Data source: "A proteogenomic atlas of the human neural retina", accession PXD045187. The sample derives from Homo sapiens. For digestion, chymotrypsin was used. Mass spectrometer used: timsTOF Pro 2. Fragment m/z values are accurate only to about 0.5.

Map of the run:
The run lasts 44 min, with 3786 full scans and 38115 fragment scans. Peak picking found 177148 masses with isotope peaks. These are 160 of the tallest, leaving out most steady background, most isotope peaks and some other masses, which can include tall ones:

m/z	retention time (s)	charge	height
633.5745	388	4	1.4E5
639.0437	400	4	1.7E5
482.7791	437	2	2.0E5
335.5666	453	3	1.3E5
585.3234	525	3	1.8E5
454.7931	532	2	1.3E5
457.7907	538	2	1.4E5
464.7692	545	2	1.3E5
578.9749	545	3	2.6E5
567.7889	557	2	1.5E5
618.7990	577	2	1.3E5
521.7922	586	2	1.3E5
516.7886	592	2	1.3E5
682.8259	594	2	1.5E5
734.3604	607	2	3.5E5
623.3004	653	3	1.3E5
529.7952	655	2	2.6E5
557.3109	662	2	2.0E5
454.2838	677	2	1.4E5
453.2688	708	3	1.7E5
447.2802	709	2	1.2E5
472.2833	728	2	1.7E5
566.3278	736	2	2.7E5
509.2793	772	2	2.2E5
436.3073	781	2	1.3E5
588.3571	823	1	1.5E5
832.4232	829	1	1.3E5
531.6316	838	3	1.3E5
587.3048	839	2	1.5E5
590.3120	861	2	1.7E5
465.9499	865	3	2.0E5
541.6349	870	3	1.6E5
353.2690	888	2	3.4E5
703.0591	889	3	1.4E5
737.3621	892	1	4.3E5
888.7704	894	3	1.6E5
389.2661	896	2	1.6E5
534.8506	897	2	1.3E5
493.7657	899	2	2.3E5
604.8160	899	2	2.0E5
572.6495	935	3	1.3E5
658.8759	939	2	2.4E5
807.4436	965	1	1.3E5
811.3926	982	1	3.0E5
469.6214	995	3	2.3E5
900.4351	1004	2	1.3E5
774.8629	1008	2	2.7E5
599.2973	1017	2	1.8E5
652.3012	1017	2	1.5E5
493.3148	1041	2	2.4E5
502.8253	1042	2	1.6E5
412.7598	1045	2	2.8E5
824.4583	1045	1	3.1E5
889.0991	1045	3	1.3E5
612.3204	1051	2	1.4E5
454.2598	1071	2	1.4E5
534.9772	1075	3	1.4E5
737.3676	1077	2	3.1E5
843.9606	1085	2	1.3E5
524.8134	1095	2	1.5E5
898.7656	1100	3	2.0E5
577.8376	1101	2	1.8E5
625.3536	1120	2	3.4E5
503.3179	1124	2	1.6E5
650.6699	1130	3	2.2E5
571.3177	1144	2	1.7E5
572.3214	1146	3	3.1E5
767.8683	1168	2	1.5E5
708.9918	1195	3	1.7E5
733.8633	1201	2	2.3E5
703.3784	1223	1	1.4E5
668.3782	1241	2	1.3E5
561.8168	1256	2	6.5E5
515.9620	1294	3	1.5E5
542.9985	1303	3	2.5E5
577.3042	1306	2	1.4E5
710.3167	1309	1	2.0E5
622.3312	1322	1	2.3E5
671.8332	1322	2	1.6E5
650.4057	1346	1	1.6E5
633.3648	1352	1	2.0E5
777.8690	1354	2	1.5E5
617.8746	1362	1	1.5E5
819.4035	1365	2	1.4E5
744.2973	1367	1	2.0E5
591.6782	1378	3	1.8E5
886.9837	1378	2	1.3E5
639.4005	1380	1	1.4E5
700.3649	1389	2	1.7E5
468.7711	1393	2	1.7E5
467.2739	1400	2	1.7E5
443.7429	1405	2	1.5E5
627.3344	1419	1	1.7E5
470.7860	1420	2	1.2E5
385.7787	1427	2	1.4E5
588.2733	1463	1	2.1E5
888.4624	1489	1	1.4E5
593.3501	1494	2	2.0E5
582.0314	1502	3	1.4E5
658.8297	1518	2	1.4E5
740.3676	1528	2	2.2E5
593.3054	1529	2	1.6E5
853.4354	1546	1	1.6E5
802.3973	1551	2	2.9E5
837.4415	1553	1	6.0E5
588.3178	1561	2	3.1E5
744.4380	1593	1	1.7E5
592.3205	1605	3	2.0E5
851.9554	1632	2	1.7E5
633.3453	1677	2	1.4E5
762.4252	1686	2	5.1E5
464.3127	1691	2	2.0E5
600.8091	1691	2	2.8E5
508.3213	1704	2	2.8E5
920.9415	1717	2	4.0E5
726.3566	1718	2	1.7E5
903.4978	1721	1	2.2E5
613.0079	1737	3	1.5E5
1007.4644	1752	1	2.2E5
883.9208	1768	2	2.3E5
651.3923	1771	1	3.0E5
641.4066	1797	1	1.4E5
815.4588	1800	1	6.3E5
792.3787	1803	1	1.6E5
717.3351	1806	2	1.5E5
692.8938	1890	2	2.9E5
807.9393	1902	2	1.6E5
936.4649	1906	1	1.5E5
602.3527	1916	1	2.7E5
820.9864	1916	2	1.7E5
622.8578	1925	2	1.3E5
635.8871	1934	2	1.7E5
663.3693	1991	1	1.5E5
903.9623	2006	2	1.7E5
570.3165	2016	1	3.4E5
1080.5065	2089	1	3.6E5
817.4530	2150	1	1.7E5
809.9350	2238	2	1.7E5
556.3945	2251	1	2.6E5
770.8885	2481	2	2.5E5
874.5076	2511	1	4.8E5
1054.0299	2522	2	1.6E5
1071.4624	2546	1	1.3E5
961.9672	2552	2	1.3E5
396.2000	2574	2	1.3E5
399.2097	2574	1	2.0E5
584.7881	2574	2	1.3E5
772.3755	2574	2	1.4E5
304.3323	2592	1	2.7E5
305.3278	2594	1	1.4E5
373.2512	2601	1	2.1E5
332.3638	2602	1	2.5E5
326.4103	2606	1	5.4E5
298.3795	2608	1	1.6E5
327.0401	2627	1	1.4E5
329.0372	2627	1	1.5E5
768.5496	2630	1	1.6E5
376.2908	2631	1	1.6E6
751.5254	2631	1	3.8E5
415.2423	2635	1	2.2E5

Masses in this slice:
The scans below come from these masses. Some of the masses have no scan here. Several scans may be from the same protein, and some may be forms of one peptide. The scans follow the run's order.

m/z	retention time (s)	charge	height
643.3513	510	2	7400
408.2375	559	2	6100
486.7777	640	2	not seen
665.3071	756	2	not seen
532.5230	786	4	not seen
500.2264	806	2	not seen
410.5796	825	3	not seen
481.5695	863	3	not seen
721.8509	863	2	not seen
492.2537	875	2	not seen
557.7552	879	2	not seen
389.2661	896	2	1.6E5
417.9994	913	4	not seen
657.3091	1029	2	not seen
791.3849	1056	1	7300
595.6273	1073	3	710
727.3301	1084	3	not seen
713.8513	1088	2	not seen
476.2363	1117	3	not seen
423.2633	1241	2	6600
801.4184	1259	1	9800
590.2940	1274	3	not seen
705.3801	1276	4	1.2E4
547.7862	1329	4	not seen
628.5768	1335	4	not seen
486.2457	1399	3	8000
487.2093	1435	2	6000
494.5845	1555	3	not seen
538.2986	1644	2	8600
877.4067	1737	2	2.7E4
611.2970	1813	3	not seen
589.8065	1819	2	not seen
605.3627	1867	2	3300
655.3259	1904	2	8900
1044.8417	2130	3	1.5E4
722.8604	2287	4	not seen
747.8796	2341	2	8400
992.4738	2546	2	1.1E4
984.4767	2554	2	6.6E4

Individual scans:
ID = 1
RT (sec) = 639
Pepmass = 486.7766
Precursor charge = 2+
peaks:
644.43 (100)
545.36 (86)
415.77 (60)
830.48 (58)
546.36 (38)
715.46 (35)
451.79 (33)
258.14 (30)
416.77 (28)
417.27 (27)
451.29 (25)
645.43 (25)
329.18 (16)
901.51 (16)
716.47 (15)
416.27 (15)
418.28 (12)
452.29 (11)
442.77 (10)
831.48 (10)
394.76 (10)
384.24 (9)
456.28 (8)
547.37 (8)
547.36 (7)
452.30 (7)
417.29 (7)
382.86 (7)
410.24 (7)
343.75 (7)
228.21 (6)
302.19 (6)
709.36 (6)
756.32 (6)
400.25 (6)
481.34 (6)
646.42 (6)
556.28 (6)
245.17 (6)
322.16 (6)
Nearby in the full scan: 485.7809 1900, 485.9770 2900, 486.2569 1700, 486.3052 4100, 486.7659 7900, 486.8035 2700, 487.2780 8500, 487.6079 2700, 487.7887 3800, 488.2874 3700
Matches:
#1 AADAVKLER | 99%
Annotated peaks:
| m/z | ion |
|---|---|
| 258.14 | b3+ |
| 329.18 | b4+ |
| 410.24 | b5-H2O+ |
| 415.77 | y7++ |
| 417.27 | y3+ |
| 451.29 | y8++ |
| 545.36 | y4+ |
| 546.36 | y4+ 13C |
| 556.28 | b6+ |
| 644.43 | y5+ |
| 645.43 | y5+ 13C |
| 715.46 | y6+ |
| 716.47 | y6+ 13C |
| 830.48 | y7+ |
| 831.48 | y7+ 13C |
| 901.51 | y8+ |

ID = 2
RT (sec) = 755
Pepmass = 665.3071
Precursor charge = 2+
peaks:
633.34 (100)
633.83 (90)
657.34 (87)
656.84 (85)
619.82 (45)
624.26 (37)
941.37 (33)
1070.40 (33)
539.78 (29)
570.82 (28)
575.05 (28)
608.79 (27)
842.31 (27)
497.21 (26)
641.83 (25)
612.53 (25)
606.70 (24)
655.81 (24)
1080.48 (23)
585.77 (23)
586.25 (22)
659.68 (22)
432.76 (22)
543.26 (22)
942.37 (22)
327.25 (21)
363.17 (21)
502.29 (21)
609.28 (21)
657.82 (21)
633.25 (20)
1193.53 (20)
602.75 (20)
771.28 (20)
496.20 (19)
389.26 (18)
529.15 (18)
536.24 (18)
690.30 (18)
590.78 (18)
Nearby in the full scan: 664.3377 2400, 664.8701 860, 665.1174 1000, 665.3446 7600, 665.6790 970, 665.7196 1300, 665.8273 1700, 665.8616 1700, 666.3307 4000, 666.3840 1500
Matches:
#1 HNEDQM[Oxidation]AVEKL | 99%
Annotated peaks:
| m/z | ion |
|---|---|
| 363.17 | b3-H2O+ |
| 389.26 | y3+ |
| 496.20 | b4+ |
| 539.78 | y9++ |
| 624.26 | b5+ |
| 771.28 | b6+ |
| 842.31 | b7+ |
| 941.37 | b8+ |
| 942.37 | b8+ 13C |
| 1070.40 | b9+ |

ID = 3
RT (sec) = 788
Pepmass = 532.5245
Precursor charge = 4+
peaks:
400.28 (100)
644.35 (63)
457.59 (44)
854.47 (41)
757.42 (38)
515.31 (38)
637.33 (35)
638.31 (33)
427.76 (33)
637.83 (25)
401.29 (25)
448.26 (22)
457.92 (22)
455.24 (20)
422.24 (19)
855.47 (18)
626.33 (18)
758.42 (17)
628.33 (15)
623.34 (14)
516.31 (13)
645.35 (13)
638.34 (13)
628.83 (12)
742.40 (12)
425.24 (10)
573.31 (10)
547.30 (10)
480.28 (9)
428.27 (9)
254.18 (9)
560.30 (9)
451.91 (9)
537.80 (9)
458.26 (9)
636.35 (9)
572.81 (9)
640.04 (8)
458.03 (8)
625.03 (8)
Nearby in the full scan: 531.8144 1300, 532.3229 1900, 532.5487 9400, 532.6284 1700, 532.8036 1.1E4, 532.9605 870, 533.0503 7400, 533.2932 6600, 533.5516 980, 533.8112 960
Matches:
#1 HVANTDKKSYEPLEDPGVK | 99%
Annotated peaks:
| m/z | ion |
|---|---|
| 400.28 | y4+ |
| 401.29 | y4+ 13C |
| 422.24 | b4+ |
| 427.76 | y8++ |
| 457.59 | b12+++ |
| 515.31 | y5+ |
| 516.31 | y5+ 13C |
| 572.81 | b10++ |
| 625.03 | y17-H2O+++ |
| 626.33 | y6-H2O+ |
| 628.33 | b11-H2O++ or b17+++ |
| 637.33 | b11++ |
| 644.35 | y6+ |
| 645.35 | y6+ 13C |
| 742.40 | b13++ |
| 757.42 | y7+ |
| 758.42 | y7+ 13C |
| 854.47 | y8+ |
| 855.47 | y8+ 13C |

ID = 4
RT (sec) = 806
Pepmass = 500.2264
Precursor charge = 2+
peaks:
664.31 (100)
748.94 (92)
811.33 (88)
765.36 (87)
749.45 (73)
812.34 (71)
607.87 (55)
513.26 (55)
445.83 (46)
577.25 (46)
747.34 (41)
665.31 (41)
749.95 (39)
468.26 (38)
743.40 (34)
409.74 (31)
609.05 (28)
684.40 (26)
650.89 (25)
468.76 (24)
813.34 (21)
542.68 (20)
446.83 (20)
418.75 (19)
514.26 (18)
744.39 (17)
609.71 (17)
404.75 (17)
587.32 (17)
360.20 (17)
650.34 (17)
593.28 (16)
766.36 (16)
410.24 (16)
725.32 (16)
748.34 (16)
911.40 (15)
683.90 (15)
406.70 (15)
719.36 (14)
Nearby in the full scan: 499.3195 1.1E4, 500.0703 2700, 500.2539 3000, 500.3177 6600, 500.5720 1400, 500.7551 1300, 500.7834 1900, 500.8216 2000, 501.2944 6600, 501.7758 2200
Matches:
#1 SFDKDAM[Oxidation]VA | 99%
Annotated peaks:
| m/z | ion |
|---|---|
| 593.28 | b5+ |
| 650.34 | y6+ |
| 664.31 | b6+ |
| 665.31 | b6+ 13C |
| 765.36 | y7+ |
| 766.36 | y7+ 13C |
| 811.33 | b7+ |

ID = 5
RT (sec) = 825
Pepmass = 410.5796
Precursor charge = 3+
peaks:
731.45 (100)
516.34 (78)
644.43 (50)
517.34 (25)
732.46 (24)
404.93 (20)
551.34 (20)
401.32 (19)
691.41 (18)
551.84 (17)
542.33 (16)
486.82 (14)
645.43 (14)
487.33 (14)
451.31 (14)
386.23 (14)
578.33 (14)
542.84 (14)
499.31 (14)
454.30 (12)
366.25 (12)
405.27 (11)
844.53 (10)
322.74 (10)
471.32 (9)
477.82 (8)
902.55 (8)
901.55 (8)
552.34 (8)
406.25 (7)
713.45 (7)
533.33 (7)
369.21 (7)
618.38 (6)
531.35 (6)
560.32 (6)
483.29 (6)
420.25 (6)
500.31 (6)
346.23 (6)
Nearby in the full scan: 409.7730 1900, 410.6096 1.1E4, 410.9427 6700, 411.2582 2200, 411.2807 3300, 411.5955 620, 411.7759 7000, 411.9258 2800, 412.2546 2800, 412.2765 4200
Matches:
#1 KEAGISKDRIL | 99%
Annotated peaks:
| m/z | ion |
|---|---|
| 322.74 | y5++ |
| 366.25 | y6++ |
| 369.21 | b4-NH3+ |
| 386.23 | b4+ |
| 401.32 | y3+ |
| 404.93 | prec-H2O+++ |
| 451.31 | y8++ |
| 477.82 | y9-H2O++ |
| 486.82 | y9++ |
| 499.31 | b5+ |
| 500.31 | b5+ 13C |
| 516.34 | y4+ |
| 517.34 | y4+ 13C |
| 542.33 | y10-H2O++ |
| 551.34 | y10++ |
| 644.43 | y5+ |
| 645.43 | y5+ 13C |
| 713.45 | y6-H2O+ |
| 731.45 | y6+ |
| 732.46 | y6+ 13C |
| 844.53 | y7+ |
| 901.55 | y8+ |

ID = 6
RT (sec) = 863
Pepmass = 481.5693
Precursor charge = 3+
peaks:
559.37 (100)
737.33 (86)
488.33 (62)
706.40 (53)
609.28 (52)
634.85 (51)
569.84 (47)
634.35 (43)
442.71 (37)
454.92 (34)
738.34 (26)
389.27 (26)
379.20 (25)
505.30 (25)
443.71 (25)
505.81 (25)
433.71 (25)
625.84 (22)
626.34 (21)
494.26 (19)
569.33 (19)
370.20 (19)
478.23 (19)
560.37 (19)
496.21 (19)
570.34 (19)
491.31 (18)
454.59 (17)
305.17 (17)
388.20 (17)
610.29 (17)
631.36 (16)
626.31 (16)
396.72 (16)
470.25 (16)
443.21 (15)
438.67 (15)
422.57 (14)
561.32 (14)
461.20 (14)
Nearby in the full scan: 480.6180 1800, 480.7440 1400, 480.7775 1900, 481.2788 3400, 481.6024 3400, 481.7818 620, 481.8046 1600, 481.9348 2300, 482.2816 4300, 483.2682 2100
Compared with scan 2, the neutral mass is about 113.09 Da heavier. The peaks in common include that scan's y3+. Moved by the same mass: that scan's b4+ to 609.28 (b5+ here), b5+ to 737.33 (b6+ here).
Matches:
#1 LHNEDQM[Oxidation]AVEKL | 99%
Annotated peaks:
| m/z | ion |
|---|---|
| 305.17 | b5++ |
| 389.27 | y3+ |
| 442.71 | b7++ |
| 478.23 | b8++ |
| 488.33 | y4+ |
| 494.26 | b4+ |
| 559.37 | y5+ |
| 560.37 | y5+ 13C |
| 609.28 | b5+ |
| 610.29 | b5+ 13C |
| 706.40 | y6+ |
| 737.33 | b6+ |
| 738.34 | b6+ 13C |

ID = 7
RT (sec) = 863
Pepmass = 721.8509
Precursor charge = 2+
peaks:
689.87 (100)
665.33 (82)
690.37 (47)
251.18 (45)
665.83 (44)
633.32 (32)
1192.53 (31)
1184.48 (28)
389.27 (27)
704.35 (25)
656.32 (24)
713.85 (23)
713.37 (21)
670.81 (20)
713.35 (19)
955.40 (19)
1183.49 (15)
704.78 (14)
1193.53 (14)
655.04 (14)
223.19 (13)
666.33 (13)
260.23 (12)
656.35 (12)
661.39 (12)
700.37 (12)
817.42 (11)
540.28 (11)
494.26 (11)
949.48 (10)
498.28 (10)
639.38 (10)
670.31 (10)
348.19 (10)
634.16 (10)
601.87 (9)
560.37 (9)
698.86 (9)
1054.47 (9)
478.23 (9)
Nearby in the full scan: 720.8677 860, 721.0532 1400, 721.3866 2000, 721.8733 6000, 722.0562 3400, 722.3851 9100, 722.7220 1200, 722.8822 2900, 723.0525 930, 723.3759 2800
The same neutral mass as scan 6, in a different charge state and at about the same time. Recurring here: scan 6's b4+, b8++ and y3+.
Matches:
#1 LHNEDQM[Oxidation]AVEKL | 99%
Annotated peaks:
| m/z | ion |
|---|---|
| 223.19 | a2+ |
| 251.18 | b2+ |
| 260.23 | y2+ |
| 348.19 | b3-NH3+ |
| 389.27 | y3+ |
| 478.23 | b8++ |
| 494.26 | b4+ |
| 656.32 | b11++ or y11-H2O++ |
| 665.33 | y11++ |
| 817.42 | y7-NH3+ |
| 949.48 | y8+ |
| 955.40 | b8+ |
| 1054.47 | b9+ |
| 1183.49 | b10+ |
| 1192.53 | y10+ |
| 1193.53 | y10+ 13C |

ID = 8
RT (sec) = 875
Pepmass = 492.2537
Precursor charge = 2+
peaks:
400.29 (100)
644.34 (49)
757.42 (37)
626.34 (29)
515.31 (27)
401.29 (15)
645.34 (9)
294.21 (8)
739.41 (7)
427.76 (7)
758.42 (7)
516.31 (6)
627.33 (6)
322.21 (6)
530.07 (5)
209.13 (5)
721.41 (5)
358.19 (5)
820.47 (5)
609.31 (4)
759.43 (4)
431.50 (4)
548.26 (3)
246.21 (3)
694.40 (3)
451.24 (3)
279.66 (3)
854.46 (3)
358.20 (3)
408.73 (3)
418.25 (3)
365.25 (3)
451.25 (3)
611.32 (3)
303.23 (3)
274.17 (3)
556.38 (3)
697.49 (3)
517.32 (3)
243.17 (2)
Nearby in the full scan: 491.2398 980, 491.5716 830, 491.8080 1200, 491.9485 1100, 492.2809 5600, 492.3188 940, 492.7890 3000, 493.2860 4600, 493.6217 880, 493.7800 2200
Compared with scan 3, the neutral mass is about 1143.58 Da lighter. Recurring here: that scan's y4+, y5+, y6+, y7+, y8+ and y8++.
Matches:
#1 EPLEDPGVK | 99%
Annotated peaks:
| m/z | ion |
|---|---|
| 209.13 | b2-H2O+ |
| 246.21 | y2+ |
| 303.23 | y3+ |
| 322.21 | b3-H2O+ |
| 400.29 | y4+ |
| 401.29 | y4+ 13C |
| 427.76 | y8++ |
| 451.24 | b4-H2O+ |
| 515.31 | y5+ |
| 516.31 | y5+ 13C |
| 626.34 | y6-H2O+ |
| 644.34 | y6+ |
| 645.34 | y6+ 13C |
| 739.41 | y7-H2O+ |
| 757.42 | y7+ |
| 758.42 | y7+ 13C |
| 854.46 | y8+ |

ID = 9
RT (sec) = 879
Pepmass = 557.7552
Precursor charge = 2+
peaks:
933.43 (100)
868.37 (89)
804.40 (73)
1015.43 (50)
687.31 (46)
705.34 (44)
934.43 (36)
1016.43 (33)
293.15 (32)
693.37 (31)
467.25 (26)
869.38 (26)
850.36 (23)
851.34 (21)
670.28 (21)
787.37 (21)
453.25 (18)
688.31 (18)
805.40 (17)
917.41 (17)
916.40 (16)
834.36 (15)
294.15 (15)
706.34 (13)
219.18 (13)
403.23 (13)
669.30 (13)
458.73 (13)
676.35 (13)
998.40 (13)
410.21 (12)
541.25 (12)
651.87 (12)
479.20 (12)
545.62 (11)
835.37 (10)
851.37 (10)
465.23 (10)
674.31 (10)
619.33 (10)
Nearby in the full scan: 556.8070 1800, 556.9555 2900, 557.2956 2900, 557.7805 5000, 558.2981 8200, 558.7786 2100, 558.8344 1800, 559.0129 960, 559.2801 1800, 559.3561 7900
Matches:
#1 VFKEDGQEY | 99%
Annotated peaks:
| m/z | ion |
|---|---|
| 219.18 | a2+ |
| 293.15 | y2-H2O+ |
| 467.25 | b8++ |
| 479.20 | y4-NH3+ |
| 619.33 | b5+ |
| 676.35 | b6+ |
| 787.37 | b7-NH3+ |
| 804.40 | b7+ |
| 805.40 | b7+ 13C |
| 850.36 | y7-H2O+ |
| 868.37 | y7+ |
| 869.38 | y7+ 13C |
| 916.40 | b8-NH3+ |
| 933.43 | b8+ |
| 934.43 | b8+ 13C |
| 998.40 | y8-NH3+ |
| 1015.43 | y8+ |
| 1016.43 | y8+ 13C |

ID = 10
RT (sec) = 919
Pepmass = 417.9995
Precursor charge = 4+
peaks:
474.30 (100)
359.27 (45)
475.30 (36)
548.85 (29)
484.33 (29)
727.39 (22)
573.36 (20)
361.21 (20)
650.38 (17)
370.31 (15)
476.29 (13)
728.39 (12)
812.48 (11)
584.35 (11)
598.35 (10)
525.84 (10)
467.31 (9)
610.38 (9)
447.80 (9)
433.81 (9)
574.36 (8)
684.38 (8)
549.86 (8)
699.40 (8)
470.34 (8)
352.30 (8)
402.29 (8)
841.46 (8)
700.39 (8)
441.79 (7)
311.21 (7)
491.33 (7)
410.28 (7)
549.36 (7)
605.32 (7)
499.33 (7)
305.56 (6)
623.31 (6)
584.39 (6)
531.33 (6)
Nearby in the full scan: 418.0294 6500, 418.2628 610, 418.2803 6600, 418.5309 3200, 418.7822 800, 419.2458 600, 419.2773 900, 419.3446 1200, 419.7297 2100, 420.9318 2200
Matches:
#1 KKIPGRVSTEVDARL | 99%
Annotated peaks:
| m/z | ion |
|---|---|
| 352.30 | b3-H2O+ |
| 359.27 | y3+ |
| 370.31 | b3+ |
| 402.29 | y7++ |
| 433.81 | b8++ |
| 467.31 | b4+ |
| 474.30 | y4+ |
| 475.30 | y4+ 13C |
| 484.33 | b9++ |
| 548.85 | b10++ |
| 573.36 | y5+ |
| 574.36 | y5+ 13C |
| 598.35 | b11++ |
| 650.38 | y12++ |
| 684.38 | y6-H2O+ |

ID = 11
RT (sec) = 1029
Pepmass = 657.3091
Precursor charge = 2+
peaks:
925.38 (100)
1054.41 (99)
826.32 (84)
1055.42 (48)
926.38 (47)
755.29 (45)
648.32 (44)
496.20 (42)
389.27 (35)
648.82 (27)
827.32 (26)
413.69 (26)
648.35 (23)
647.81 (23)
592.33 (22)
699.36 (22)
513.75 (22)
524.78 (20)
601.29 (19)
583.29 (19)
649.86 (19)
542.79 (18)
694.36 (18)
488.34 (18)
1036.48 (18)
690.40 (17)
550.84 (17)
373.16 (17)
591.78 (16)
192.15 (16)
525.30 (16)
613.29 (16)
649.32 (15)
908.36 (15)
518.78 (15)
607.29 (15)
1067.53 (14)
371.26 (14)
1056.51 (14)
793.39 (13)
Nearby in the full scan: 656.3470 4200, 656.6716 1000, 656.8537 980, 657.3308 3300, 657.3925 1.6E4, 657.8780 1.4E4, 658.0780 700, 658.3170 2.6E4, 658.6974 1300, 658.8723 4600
Compared with scan 2, the neutral mass is about 16.00 Da lighter. Shared peaks include scan 2's b4+ and y3+. Shifted by that mass: scan 2's b6+ to 755.29, b7+ to 826.32, b8+ to 925.38, b9+ to 1054.41.
Matches:
#1 HNEDQMAVEKL | 99%
Annotated peaks:
| m/z | ion |
|---|---|
| 371.26 | y3-H2O+ |
| 389.27 | y3+ |
| 413.69 | b7++ |
| 488.34 | y4+ |
| 496.20 | b4+ |
| 591.78 | b10++ |
| 607.29 | b5-NH3+ |
| 648.32 | prec-H2O++ |
| 690.40 | y6+ |
| 755.29 | b6+ |
| 826.32 | b7+ |
| 827.32 | b7+ 13C |
| 908.36 | b8-NH3+ |
| 925.38 | b8+ |
| 926.38 | b8+ 13C |
| 1036.48 | b9-H2O+ |
| 1054.41 | b9+ |
| 1055.42 | b9+ 13C |

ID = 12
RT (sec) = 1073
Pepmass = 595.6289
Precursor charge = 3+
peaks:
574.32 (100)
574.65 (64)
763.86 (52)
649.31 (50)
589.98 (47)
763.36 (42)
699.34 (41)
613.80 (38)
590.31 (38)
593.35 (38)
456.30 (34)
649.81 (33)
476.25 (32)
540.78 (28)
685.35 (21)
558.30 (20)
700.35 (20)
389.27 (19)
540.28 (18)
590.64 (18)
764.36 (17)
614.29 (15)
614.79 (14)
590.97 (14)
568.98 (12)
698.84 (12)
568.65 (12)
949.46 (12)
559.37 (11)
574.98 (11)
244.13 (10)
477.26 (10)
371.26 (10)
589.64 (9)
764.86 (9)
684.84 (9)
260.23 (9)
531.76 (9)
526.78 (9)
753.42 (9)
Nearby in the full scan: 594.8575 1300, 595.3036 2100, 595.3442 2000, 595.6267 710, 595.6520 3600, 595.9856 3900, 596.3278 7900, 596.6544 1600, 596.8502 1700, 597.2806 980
Relative to scan 7, the neutral mass is about 342.18 Da heavier. The peaks in common include that scan's y2+, y3+ and y8+. Shifted by that mass, divided by the ion's charge: scan 7's b2+ to 593.35 (b4+ here), b8++ to 649.31 (b10++ here).
Matches:
#1 RWLHNEDQM[Oxidation]AVEKL | 99%
Annotated peaks:
| m/z | ion |
|---|---|
| 260.23 | y2+ |
| 371.26 | y3-H2O+ |
| 389.27 | y3+ |
| 456.30 | b3+ |
| 476.25 | b7++ |
| 589.98 | prec-H2O+++ |
| 593.35 | b4+ |
| 613.80 | b9++ |
| 649.31 | b10++ |
| 698.84 | b11++ |
| 763.36 | b12++ |
| 949.46 | y8+ |

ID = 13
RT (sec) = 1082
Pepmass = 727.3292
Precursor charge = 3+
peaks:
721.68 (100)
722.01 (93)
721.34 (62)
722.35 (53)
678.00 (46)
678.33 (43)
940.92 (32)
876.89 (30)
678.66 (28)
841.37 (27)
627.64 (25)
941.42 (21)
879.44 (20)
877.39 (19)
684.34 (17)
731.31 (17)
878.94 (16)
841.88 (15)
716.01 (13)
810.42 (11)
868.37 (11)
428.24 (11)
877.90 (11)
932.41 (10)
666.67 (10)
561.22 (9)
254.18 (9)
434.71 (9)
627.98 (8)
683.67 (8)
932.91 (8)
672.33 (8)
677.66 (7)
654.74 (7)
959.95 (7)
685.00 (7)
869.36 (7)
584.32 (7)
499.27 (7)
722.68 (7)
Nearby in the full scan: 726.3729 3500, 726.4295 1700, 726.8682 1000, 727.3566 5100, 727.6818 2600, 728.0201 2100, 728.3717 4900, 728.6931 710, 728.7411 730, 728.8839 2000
Matches:
#1 EGIQAGKELEEQHGIHC[Carbamidomethyl]NM | 99%
Annotated peaks:
| m/z | ion |
|---|---|
| 428.24 | b4+ |
| 434.71 | y7++ |
| 499.27 | b5+ |
| 561.22 | y4+ |
| 627.64 | y10++ or y16+++ |
| 678.00 | b18+++ |
| 684.34 | b7+ or y11++ |
| 721.68 | prec-H2O+++ |
| 731.31 | y6+ |
| 810.42 | b15++ |
| 841.37 | y14++ |
| 868.37 | y7+ |
| 869.36 | y7+ 13C |
| 876.89 | y15++ |
| 878.94 | b16++ |
| 940.92 | y16++ |

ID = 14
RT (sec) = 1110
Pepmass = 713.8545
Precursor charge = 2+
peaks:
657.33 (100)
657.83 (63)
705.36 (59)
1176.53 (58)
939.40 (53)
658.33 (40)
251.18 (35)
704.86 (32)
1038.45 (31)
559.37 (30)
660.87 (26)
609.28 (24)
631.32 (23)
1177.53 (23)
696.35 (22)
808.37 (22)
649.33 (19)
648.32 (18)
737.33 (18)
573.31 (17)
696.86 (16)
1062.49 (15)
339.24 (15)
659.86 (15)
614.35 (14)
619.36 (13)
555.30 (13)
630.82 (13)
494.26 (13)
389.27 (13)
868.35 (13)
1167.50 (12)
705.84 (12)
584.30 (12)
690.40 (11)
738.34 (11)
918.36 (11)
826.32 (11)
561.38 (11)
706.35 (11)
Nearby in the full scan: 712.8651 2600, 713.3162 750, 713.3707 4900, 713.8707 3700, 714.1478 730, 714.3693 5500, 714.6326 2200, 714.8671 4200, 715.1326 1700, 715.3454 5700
Against scan 6, this peptide measures about 15.99 Da lighter. The peaks in common include that scan's b4+, b5+, b6+, y3+ and y5+. Moved by the same mass: scan 6's y6+ to 690.40.
Matches:
#1 LHNEDQMAVEKL | 99%
Annotated peaks:
| m/z | ion |
|---|---|
| 251.18 | b2+ |
| 389.27 | y3+ |
| 494.26 | b4+ |
| 559.37 | y5+ |
| 584.30 | b10++ |
| 609.28 | b5+ |
| 648.32 | b11++ or y11-H2O++ |
| 657.33 | y11++ |
| 690.40 | y6+ |
| 704.86 | prec-H2O++ |
| 737.33 | b6+ |
| 738.34 | b6+ 13C |
| 868.35 | b7+ |
| 939.40 | b8+ |
| 1038.45 | b9+ |
| 1062.49 | y9+ |
| 1167.50 | b10+ |
| 1176.53 | y10+ |
| 1177.53 | y10+ 13C |

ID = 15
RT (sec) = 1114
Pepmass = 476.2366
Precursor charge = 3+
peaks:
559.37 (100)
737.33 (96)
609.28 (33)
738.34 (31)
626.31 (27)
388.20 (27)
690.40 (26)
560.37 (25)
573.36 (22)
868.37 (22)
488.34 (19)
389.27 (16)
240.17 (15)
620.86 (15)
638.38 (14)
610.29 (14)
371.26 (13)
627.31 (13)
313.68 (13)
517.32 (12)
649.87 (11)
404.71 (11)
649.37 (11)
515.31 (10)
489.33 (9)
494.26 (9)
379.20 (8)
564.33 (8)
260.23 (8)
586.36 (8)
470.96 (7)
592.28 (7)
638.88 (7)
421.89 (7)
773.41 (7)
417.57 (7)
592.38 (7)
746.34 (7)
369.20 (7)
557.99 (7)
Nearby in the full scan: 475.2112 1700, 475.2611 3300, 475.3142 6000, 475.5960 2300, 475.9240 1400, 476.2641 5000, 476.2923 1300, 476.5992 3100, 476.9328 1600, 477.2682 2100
Same neutral mass as scan 14, in a different charge state and at about the same time. The peaks in common include scan 14's b4+, b5+, b6+, b7+, y3+, y5+ and y6+.
Matches:
#1 LHNEDQMAVEKL | 99%
Annotated peaks:
| m/z | ion |
|---|---|
| 260.23 | y2+ |
| 369.20 | b6++ |
| 371.26 | y3-H2O+ |
| 389.27 | y3+ |
| 488.34 | y4+ |
| 494.26 | b4+ |
| 559.37 | y5+ |
| 560.37 | y5+ 13C |
| 592.28 | b5-NH3+ |
| 609.28 | b5+ |
| 610.29 | b5+ 13C |
| 690.40 | y6+ |
| 737.33 | b6+ |
| 738.34 | b6+ 13C |
| 868.37 | b7+ |

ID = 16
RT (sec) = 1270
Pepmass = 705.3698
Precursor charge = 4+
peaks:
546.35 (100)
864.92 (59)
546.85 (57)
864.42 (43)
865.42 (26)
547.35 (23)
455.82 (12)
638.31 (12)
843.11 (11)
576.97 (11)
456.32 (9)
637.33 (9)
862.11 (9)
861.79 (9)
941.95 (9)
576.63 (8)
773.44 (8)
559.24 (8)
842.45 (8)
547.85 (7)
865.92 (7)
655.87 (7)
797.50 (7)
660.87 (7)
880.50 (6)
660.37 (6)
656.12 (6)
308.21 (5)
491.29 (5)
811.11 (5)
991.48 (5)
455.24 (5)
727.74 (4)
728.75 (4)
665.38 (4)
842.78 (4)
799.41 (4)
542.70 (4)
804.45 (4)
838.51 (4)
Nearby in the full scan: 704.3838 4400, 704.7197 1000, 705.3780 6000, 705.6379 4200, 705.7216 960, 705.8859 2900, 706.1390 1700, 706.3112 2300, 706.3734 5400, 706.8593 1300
Matches:
#1 HVANTDKKSYEPLEDPGVKSVTKIY | 90%
Annotated peaks:
| m/z | ion |
|---|---|
| 308.21 | b3+ |
| 491.29 | b9++ |
| 546.35 | y10++ |
| 576.97 | b15+++ |
| 637.33 | b11++ |
| 638.31 | b6+ |
| 773.44 | y14++ |
| 838.51 | y7+ |
| 861.79 | y23+++ |
| 864.42 | b15++ |
| 941.95 | b17++ |

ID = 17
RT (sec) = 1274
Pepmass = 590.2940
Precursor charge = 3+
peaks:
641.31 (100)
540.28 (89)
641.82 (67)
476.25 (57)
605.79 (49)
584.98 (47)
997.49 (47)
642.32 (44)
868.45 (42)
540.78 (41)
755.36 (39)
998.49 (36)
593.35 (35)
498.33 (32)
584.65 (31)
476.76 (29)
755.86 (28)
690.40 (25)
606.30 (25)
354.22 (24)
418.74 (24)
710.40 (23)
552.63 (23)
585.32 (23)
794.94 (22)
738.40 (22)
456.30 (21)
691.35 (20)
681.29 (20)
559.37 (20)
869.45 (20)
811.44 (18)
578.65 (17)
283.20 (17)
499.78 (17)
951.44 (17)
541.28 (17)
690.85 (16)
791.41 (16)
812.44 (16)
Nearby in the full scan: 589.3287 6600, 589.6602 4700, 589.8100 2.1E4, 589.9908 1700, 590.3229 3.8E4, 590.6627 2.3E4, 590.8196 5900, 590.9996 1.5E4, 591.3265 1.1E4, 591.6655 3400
Compared with scan 12, the neutral mass is about 16.00 Da lighter. Shared peaks include that scan's b3+, b4+ and b7++. Shifted by that mass, divided by the ion's charge: that scan's b9++ to 605.79, b10++ to 641.31, b11++ to 690.85, b12++ to 755.36.
Matches:
#1 RWLHNEDQMAVEKL | 99%
Annotated peaks:
| m/z | ion |
|---|---|
| 354.22 | b5++ |
| 418.74 | b6++ |
| 456.30 | b3+ |
| 476.25 | b7++ |
| 540.28 | b8++ |
| 559.37 | y5+ |
| 584.65 | prec-H2O+++ |
| 593.35 | b4+ |
| 605.79 | b9++ |
| 641.31 | b10++ |
| 690.40 | y6+ |
| 690.85 | b11++ |
| 755.36 | b12++ |
| 951.44 | b7+ |

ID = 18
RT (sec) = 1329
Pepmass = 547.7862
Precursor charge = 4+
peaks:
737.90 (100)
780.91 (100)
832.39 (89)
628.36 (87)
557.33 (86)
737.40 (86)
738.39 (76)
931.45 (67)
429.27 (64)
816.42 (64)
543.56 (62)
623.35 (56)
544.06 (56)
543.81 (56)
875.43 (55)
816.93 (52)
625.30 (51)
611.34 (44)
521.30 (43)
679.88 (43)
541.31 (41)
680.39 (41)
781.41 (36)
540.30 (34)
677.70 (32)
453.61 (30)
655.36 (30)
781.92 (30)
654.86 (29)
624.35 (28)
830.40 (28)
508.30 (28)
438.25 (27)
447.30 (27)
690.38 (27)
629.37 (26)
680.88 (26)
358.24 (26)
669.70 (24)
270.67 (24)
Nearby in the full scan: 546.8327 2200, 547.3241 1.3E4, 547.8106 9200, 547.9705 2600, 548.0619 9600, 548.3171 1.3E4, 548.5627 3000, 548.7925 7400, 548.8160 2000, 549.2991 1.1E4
Matches:
#1 SAKAAQASDLEKIHLDEKSF | 99%
Annotated peaks:
| m/z | ion |
|---|---|
| 358.24 | b4+ |
| 429.27 | b5+ |
| 438.25 | y7++ |
| 453.61 | y11+++ |
| 540.30 | b6-NH3+ |
| 543.56 | prec-H2O++++ |
| 557.33 | b6+ |
| 611.34 | y16+++ or b7-NH3+ |
| 623.35 | y10++ |
| 625.30 | y5+ |
| 628.36 | b7+ |
| 629.37 | b7+ 13C |
| 677.70 | y18+++ |
| 679.88 | y11++ |
| 737.40 | y12++ |
| 738.39 | y6+ |
| 780.91 | y13++ |
| 816.42 | y14++ |
| 830.40 | b9+ |
| 875.43 | y7+ |

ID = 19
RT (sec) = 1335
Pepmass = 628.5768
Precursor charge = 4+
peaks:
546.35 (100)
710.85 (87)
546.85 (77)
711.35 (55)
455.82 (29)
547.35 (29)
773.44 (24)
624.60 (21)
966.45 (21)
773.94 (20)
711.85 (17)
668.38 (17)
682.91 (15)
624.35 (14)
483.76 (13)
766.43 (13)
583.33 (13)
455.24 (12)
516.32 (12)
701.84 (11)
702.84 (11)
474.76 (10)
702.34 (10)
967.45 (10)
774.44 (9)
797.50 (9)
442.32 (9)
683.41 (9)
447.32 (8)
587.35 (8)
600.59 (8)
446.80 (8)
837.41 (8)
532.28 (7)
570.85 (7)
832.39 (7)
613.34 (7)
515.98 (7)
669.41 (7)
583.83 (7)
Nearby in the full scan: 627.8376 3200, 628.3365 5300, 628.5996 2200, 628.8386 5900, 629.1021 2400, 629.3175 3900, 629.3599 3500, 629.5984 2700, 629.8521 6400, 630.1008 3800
Compared with scan 16, the neutral mass is about 307.17 Da lighter. The peaks in common include that scan's y10++ and y14++. Shifted by that mass, divided by the ion's charge: that scan's b15++ to 710.85 (b12++ here).
Matches:
#1 NTDKKSYEPLEDPGVKSVTKIY | 90%
Annotated peaks:
| m/z | ion |
|---|---|
| 483.76 | b8++ or y13+++ |
| 515.98 | y14+++ |
| 532.28 | b9++ |
| 546.35 | y10++ |
| 587.35 | b5+ |
| 613.34 | y16+++ |
| 624.35 | prec-H2O++++ |
| 668.38 | y12++ |
| 701.84 | b12-H2O++ |
| 710.85 | b12++ |
| 773.44 | y14++ |
| 966.45 | b8+ |
| 967.45 | b8+ 13C |

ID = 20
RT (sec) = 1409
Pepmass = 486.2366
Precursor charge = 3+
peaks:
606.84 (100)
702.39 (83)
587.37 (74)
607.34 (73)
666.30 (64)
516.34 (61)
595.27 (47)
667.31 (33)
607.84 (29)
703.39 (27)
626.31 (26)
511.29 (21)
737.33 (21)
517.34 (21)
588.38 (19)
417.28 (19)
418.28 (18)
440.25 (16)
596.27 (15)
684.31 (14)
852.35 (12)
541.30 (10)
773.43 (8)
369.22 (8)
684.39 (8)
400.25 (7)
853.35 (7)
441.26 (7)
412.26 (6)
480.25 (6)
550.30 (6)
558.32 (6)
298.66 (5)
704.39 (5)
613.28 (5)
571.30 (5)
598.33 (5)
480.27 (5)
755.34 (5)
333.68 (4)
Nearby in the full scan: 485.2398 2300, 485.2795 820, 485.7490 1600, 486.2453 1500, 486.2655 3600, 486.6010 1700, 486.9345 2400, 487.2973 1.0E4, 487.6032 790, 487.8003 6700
Matches:
#1 EDPRDAADAVREL | 99%
Annotated peaks:
| m/z | ion |
|---|---|
| 333.68 | b6-H2O++ |
| 369.22 | b7-H2O++ |
| 400.25 | y3-NH3+ |
| 417.28 | y3+ |
| 516.34 | y4+ |
| 517.34 | y4+ 13C |
| 558.32 | y10++ |
| 587.37 | y5+ |
| 588.38 | y5+ 13C |
| 595.27 | b5-H2O+ |
| 606.84 | y11++ |
| 613.28 | b5+ |
| 666.30 | b6-H2O+ |
| 667.31 | b6-H2O+ 13C |
| 684.31 | b6+ |
| 702.39 | y6+ |
| 703.39 | y6+ 13C |
| 737.33 | b7-H2O+ |
| 755.34 | b7+ |
| 773.43 | y7+ |
| 852.35 | b8-H2O+ |

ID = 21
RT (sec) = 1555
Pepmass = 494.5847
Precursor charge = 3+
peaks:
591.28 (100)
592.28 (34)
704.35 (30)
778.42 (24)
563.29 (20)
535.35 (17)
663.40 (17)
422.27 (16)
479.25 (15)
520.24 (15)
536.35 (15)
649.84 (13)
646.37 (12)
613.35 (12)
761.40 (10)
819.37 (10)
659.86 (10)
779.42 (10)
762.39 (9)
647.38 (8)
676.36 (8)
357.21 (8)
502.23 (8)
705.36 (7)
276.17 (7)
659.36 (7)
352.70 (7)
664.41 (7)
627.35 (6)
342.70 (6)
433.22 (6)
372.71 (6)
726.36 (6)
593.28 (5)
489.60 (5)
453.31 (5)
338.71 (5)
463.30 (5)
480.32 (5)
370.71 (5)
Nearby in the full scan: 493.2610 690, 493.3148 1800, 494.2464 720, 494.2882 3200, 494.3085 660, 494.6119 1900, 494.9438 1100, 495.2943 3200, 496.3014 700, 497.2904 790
Matches:
#1 RM[Oxidation]ESALDQLKQF | 99%
Annotated peaks:
| m/z | ion |
|---|---|
| 352.70 | b6++ |
| 422.27 | y3+ |
| 433.22 | b3+ |
| 502.23 | b4-H2O+ |
| 520.24 | b4+ |
| 535.35 | y4+ |
| 563.29 | a5+ |
| 591.28 | b5+ |
| 592.28 | b5+ 13C |
| 646.37 | y5-NH3+ |
| 649.84 | b11-H2O++ |
| 663.40 | y5+ |
| 664.41 | y5+ 13C |
| 704.35 | b6+ |
| 705.36 | b6+ 13C |
| 761.40 | y6-NH3+ |
| 778.42 | y6+ |
| 779.42 | y6+ 13C |
| 819.37 | b7+ |

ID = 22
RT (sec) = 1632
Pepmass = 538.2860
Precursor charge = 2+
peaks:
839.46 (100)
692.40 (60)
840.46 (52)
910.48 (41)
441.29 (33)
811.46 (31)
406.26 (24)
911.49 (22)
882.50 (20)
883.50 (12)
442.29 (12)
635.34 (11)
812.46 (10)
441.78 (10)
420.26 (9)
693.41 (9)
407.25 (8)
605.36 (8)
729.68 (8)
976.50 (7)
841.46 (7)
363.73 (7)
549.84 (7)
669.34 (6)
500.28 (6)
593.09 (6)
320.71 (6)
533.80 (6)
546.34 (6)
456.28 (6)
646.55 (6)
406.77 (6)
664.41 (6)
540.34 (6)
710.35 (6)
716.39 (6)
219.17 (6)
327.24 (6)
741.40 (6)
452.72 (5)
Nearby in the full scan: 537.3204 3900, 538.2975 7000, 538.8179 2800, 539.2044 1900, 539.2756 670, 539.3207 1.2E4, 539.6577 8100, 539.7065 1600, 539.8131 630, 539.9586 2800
Matches:
#1 VARNPPGFAF | 99%
Annotated peaks:
| m/z | ion |
|---|---|
| 219.17 | y2-H2O+ |
| 327.24 | b3+ |
| 420.26 | b8++ |
| 441.29 | b4+ or y4+ |
| 635.34 | y6+ or b6+ |
| 664.41 | a7+ |
| 692.40 | b7+ |
| 693.41 | b7+ 13C |
| 811.46 | a8+ |
| 839.46 | b8+ |
| 840.46 | b8+ 13C |
| 882.50 | a9+ |
| 910.48 | b9+ |
| 911.49 | b9+ 13C |
| 976.50 | y9+ |

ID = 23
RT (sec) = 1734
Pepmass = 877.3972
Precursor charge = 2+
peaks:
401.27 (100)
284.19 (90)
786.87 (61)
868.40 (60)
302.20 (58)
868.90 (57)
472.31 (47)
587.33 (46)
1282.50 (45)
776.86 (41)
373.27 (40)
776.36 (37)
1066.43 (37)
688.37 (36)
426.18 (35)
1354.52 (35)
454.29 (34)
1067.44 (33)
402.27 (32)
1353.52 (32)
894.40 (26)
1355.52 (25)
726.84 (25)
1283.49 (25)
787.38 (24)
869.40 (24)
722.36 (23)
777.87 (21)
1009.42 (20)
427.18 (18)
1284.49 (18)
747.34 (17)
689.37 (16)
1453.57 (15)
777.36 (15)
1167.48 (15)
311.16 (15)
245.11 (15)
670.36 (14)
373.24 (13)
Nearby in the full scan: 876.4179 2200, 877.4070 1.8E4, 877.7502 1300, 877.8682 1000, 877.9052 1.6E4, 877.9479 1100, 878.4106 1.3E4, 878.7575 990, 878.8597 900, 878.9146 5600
Matches:
#1 TTVVADTGDFHAIDEY | 99%
Annotated peaks:
| m/z | ion |
|---|---|
| 284.19 | b3-H2O+ |
| 302.20 | b3+ |
| 311.16 | y2+ |
| 373.27 | a4+ |
| 401.27 | b4+ |
| 402.27 | b4+ 13C |
| 426.18 | y3+ |
| 454.29 | b5-H2O+ |
| 472.31 | b5+ |
| 587.33 | b6+ |
| 670.36 | b7-H2O+ |
| 688.37 | b7+ |
| 689.37 | b7+ 13C |
| 722.36 | b14++ |
| 726.84 | y13++ |
| 747.34 | y6+ |
| 776.36 | y14++ |
| 786.87 | b15++ |
| 868.40 | prec-H2O++ |
| 894.40 | y7+ |
| 1009.42 | y8+ |
| 1066.43 | y9+ |
| 1167.48 | y10+ |
| 1282.50 | y11+ |
| 1283.49 | y11+ 13C |
| 1353.52 | y12+ |

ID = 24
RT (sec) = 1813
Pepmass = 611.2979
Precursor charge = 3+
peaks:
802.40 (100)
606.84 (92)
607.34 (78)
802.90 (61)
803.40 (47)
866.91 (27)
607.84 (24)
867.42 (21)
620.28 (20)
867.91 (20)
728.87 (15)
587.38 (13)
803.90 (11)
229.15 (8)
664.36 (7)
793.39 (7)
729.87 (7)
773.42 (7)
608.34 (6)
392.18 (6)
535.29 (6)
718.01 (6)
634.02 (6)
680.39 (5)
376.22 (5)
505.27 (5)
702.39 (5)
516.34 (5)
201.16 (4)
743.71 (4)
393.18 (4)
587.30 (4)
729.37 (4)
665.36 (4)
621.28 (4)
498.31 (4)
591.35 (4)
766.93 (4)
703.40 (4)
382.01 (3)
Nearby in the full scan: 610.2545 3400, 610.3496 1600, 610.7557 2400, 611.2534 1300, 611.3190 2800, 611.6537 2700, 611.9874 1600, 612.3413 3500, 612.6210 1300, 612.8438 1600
Compared with scan 20, this peptide measures about 375.18 Da heavier. Recurring here: that scan's y4+, y5+, y6+, y7+ and y11++.
Matches:
#1 VEFEDPRDAADAVREL | 99%
Annotated peaks:
| m/z | ion |
|---|---|
| 201.16 | a2+ |
| 229.15 | b2+ |
| 376.22 | b3+ |
| 498.31 | y4-H2O+ |
| 505.27 | b4+ |
| 516.34 | y4+ |
| 587.38 | y5+ |
| 606.84 | y11++ |
| 620.28 | b5+ |
| 621.28 | b5+ 13C |
| 664.36 | y12++ |
| 702.39 | y6+ |
| 728.87 | y13++ |
| 773.42 | y7+ |
| 802.40 | y14++ |
| 866.91 | y15++ |

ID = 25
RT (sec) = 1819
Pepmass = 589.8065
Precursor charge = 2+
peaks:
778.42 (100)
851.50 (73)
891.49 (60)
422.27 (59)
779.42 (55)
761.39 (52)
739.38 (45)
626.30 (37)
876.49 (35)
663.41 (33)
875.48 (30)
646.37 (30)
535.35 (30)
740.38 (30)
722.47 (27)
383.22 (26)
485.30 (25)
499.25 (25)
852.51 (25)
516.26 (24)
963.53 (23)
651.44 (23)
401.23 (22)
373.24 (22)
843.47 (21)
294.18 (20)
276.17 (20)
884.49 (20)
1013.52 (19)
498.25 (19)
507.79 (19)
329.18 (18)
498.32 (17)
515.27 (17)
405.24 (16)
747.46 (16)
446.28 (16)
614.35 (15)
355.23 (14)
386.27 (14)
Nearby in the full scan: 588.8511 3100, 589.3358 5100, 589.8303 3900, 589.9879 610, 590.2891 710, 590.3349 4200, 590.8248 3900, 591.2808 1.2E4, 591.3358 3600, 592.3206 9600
Relative to scan 21, the neutral mass is about 303.13 Da lighter. Shared peaks include scan 21's y3+, y4+, y5+ and y6+. Moved by the same mass: that scan's b6+ to 401.23 (b4+ here), b7+ to 516.26 (b5+ here).
Matches:
#1 ESALDQLKQF | 99%
Annotated peaks:
| m/z | ion |
|---|---|
| 276.17 | y2-H2O+ |
| 294.18 | y2+ |
| 373.24 | a4+ |
| 383.22 | b4-H2O+ |
| 401.23 | b4+ |
| 405.24 | y3-NH3+ |
| 422.27 | y3+ |
| 446.28 | y7++ |
| 498.25 | b5-H2O+ |
| 516.26 | b5+ |
| 535.35 | y4+ |
| 626.30 | b6-H2O+ |
| 663.41 | y5+ |
| 739.38 | b7-H2O+ |
| 778.42 | y6+ |
| 779.42 | y6+ 13C |
| 891.49 | y7+ |
| 1013.52 | b9+ |

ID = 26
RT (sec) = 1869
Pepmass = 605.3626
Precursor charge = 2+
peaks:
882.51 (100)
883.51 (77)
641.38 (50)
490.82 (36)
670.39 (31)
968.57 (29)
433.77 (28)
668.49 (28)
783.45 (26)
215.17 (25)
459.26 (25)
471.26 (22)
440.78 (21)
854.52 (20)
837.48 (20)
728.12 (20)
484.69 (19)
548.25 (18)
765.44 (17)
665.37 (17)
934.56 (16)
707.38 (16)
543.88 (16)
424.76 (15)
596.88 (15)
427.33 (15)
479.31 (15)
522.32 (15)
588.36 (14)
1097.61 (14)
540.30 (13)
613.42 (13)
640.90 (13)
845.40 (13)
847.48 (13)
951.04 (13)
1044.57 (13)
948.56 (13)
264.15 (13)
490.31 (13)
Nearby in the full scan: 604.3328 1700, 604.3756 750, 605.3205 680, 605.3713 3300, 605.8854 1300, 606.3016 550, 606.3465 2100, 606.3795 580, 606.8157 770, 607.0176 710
Matches:
#1 LQDNAKLVPVL | 99%
Annotated peaks:
| m/z | ion |
|---|---|
| 427.33 | y4+ |
| 471.26 | b4+ |
| 490.31 | b9++ |
| 540.30 | y5+ |
| 668.49 | y6+ |
| 670.39 | b6+ |
| 765.44 | b7-H2O+ |
| 783.45 | b7+ |
| 854.52 | a8+ |
| 882.51 | b8+ |
| 968.57 | y9+ |

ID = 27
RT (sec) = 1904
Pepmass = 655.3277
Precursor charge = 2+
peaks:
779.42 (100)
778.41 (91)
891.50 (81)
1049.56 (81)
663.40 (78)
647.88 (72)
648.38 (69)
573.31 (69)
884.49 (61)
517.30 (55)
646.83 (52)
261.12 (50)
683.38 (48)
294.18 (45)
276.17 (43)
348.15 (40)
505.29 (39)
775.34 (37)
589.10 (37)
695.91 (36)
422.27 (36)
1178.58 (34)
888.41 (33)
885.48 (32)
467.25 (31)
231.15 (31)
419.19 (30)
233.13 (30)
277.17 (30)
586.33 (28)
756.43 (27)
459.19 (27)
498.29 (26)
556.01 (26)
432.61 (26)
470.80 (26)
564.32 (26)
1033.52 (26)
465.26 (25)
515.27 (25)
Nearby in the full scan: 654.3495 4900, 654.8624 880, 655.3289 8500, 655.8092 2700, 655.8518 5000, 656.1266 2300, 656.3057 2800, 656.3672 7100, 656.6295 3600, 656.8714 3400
Compared with scan 25, this peptide measures about 131.04 Da heavier. Recurring here: scan 25's y2+, y3+, y5+, y6+ and y7+.
Matches:
#1 MESALDQLKQF | 99%
Annotated peaks:
| m/z | ion |
|---|---|
| 233.13 | a2+ |
| 261.12 | b2+ |
| 276.17 | y2-H2O+ |
| 294.18 | y2+ |
| 348.15 | b3+ |
| 419.19 | b4+ |
| 422.27 | y3+ |
| 515.27 | b5-NH3+ |
| 517.30 | y4-H2O+ |
| 663.40 | y5+ |
| 775.34 | b7+ |
| 778.41 | y6+ |
| 888.41 | b8+ |
| 891.50 | y7+ |
| 1049.56 | y9+ |
| 1178.58 | y10+ |

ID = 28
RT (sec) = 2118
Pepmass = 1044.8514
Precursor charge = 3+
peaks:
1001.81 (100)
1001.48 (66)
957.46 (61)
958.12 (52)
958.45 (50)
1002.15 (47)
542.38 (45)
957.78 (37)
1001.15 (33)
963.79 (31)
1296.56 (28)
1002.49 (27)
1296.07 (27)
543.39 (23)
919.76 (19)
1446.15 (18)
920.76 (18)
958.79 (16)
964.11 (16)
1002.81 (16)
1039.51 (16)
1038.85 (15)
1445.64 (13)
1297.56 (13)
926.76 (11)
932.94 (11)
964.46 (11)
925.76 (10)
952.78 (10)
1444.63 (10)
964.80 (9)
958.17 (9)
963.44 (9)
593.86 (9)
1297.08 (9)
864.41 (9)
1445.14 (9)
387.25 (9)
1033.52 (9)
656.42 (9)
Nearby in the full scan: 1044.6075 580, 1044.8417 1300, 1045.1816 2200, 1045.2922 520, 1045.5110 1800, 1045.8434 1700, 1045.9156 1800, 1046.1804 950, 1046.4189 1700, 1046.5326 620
Matches:
#1 TTVVADTGDFHAIDEYKPQDATTNPSLIL | 60%
#2 other | 40%
Annotated peaks:
| m/z | ion |
|---|---|
| 542.38 | y5+ |
| 656.42 | y6+ |
| 864.41 | b24+++ |
| 932.94 | b17++ |
| 963.79 | b27+++ |
| 1001.48 | b28+++ |
| 1038.85 | prec-H2O+++ |
| 1296.56 | b24++ |
| 1444.63 | b27++ |

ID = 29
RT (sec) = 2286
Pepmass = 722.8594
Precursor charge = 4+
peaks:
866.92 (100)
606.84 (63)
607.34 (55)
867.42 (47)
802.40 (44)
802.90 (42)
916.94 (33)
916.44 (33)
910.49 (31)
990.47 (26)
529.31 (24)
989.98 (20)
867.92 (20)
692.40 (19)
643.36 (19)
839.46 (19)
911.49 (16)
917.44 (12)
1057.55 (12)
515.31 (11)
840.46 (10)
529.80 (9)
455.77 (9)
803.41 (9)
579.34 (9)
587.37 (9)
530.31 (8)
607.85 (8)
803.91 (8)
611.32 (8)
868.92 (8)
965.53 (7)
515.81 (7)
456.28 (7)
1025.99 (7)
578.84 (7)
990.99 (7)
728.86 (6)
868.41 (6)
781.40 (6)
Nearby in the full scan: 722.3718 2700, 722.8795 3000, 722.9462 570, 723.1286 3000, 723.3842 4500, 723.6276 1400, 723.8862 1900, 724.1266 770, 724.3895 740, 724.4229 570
Compared with scan 24, this peptide measures about 1056.54 Da heavier. The peaks in common include scan 24's y5+, y11++, y13++, y14++ and y15++.
Matches:
#1 VARNPPGFAFVEFEDPRDAADAVREL | 90%
Annotated peaks:
| m/z | ion |
|---|---|
| 455.77 | b9++ |
| 529.31 | b10++ |
| 578.84 | b11++ |
| 587.37 | y5+ |
| 606.84 | y11++ |
| 611.32 | y16+++ |
| 643.36 | b12++ |
| 692.40 | b7+ |
| 728.86 | y13++ |
| 781.40 | b14++ |
| 802.40 | y14++ |
| 839.46 | b8+ |
| 840.46 | b8+ 13C |
| 866.92 | y15++ |
| 910.49 | b9+ |
| 911.49 | b9+ 13C |
| 916.94 | y16++ |
| 965.53 | b17++ |
| 990.47 | y17++ |
| 1025.99 | y18++ |
| 1057.55 | b10+ |

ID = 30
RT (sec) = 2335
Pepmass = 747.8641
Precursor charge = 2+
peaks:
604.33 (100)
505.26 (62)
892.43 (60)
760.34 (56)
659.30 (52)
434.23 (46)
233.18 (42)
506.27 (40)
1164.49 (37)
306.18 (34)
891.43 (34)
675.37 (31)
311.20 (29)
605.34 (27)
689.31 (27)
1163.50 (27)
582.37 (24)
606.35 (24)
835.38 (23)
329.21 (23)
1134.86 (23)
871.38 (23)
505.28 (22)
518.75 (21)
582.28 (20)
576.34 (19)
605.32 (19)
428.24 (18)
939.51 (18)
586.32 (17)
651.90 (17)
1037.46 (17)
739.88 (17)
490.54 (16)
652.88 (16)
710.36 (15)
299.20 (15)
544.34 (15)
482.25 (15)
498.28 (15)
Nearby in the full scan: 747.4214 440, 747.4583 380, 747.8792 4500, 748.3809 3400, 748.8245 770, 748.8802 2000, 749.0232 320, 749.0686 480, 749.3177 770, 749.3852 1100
Matches:
#1 SFAQAVAC[Carbamidomethyl]AEAGVTL | 99%
Annotated peaks:
| m/z | ion |
|---|---|
| 233.18 | y2+ |
| 306.18 | b3+ |
| 434.23 | b4+ |
| 505.26 | b5+ |
| 576.34 | a6+ |
| 586.32 | b6-H2O+ |
| 604.33 | b6+ |
| 605.32 | b6+ 13C |
| 675.37 | b7+ |
| 835.38 | b8+ |
| 891.43 | y9+ |
| 1163.50 | b12+ |

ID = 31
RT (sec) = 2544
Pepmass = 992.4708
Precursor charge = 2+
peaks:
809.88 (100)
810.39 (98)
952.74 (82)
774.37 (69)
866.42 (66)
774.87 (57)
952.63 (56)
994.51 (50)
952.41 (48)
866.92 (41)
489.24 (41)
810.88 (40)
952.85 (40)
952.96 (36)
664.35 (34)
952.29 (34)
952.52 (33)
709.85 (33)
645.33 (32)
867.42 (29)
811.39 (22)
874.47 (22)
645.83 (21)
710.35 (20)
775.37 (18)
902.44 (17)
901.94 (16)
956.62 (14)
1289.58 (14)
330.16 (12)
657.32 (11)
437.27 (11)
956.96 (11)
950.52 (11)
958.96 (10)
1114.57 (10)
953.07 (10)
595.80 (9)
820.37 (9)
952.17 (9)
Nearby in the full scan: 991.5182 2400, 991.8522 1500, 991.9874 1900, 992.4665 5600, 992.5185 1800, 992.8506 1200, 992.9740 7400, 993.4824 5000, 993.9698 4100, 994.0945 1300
Matches:
#1 AAAQM[Oxidation]PAYQELVEEAIAY | 90%
Annotated peaks:
| m/z | ion |
|---|---|
| 437.27 | y4+ |
| 489.24 | b5+ |
| 657.32 | b7+ |
| 820.37 | b8+ |
| 1289.58 | b12+ |

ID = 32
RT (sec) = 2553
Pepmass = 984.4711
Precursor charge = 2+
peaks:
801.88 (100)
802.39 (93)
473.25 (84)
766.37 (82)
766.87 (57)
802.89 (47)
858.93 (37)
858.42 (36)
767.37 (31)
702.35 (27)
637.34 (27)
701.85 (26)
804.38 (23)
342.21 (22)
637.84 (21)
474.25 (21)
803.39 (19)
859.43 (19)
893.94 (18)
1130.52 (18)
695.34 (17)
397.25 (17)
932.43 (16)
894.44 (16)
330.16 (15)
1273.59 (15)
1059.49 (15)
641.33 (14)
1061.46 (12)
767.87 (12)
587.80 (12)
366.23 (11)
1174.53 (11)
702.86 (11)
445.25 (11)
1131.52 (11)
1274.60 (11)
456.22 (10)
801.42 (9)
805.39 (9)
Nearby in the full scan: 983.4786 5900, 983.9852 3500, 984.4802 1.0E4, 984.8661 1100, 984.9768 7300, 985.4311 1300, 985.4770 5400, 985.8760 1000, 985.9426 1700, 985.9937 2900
Relative to scan 31, the neutral mass is about 16.00 Da lighter. Shifted by that mass: that scan's b5+ to 473.25, b7+ to 641.33, b8+ to 804.38, b12+ to 1273.59.
Matches:
#1 AAAQMPAYQELVEEAIAY | 99%
Annotated peaks:
| m/z | ion |
|---|---|
| 342.21 | b4+ |
| 366.23 | y3+ |
| 445.25 | a5+ |
| 456.22 | b5-NH3+ |
| 473.25 | b5+ |
| 474.25 | b5+ 13C |
| 641.33 | b7+ |
| 695.34 | y6+ |
| 804.38 | b8+ |
| 805.39 | b8+ 13C |
| 932.43 | b9+ |
| 1061.46 | b10+ |
| 1174.53 | b11+ |
| 1273.59 | b12+ |
| 1274.60 | b12+ 13C |

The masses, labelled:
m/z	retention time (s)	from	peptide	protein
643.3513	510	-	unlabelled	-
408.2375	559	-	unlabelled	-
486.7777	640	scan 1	AADAVKLER	TALDO1
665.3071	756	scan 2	HNEDQM[Oxidation]AVEKL	TALDO1
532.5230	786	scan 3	HVANTDKKSYEPLEDPGVK	TALDO1
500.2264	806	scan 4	SFDKDAM[Oxidation]VA	TALDO1
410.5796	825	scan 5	KEAGISKDRIL	TALDO1
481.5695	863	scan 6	LHNEDQM[Oxidation]AVEKL	TALDO1
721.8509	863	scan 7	LHNEDQM[Oxidation]AVEKL	TALDO1
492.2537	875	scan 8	EPLEDPGVK	TALDO1
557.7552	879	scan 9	VFKEDGQEY	EIF1AY (or a close relative)
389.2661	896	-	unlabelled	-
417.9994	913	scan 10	KKIPGRVSTEVDARL	TALDO1
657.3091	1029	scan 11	HNEDQMAVEKL	TALDO1
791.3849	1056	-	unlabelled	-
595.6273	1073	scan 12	RWLHNEDQM[Oxidation]AVEKL	TALDO1
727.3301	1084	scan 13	EGIQAGKELEEQHGIHC[Carbamidomethyl]NM	TALDO1
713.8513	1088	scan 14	LHNEDQMAVEKL	TALDO1
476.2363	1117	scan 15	LHNEDQMAVEKL	TALDO1
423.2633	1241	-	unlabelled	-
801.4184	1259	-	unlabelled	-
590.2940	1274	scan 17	RWLHNEDQMAVEKL	TALDO1
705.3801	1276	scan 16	HVANTDKKSYEPLEDPGVKSVTKIY	TALDO1
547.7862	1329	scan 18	SAKAAQASDLEKIHLDEKSF	TALDO1
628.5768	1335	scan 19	NTDKKSYEPLEDPGVKSVTKIY	TALDO1
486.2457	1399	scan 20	EDPRDAADAVREL	SRSF3
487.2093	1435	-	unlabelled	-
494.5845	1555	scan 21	RM[Oxidation]ESALDQLKQF	TALDO1
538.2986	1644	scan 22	VARNPPGFAF	SRSF3
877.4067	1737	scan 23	TTVVADTGDFHAIDEY	TALDO1
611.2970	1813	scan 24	VEFEDPRDAADAVREL	SRSF3
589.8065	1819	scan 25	ESALDQLKQF	TALDO1
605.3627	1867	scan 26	LQDNAKLVPVL	TALDO1
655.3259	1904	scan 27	MESALDQLKQF	TALDO1
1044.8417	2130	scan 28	TTVVADTGDFHAIDEYKPQDATTNPSLIL (uncertain)	TALDO1, if the peptide is right
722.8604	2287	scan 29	VARNPPGFAFVEFEDPRDAADAVREL	SRSF3
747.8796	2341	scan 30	SFAQAVAC[Carbamidomethyl]AEAGVTL	TALDO1
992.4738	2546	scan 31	AAAQM[Oxidation]PAYQELVEEAIAY	TALDO1
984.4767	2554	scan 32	AAAQMPAYQELVEEAIAY	TALDO1

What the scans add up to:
- Scans 1, 2, 3, 4, 5, 6, 7, 8, 10, 11, 12, 13, 14, 15, 16, 17, 18, 19, 21, 23, 25, 26, 27, 30, 31 and 32: 20 peptides of Transaldolase (TALDO1, P37837). These scans cover residues 10-37, 51-68, 97-120, 130-140, 148-166, 171-185, 197-221, 264-308 and 316-324 of its 337 residues. Scan 28 may belong here too.
- Scans 20, 22, 24 and 29: 4 peptides of Serine/arginine-rich splicing factor 3 (SRSF3, P84103). These scans cover residues 41-66 of its 164 residues.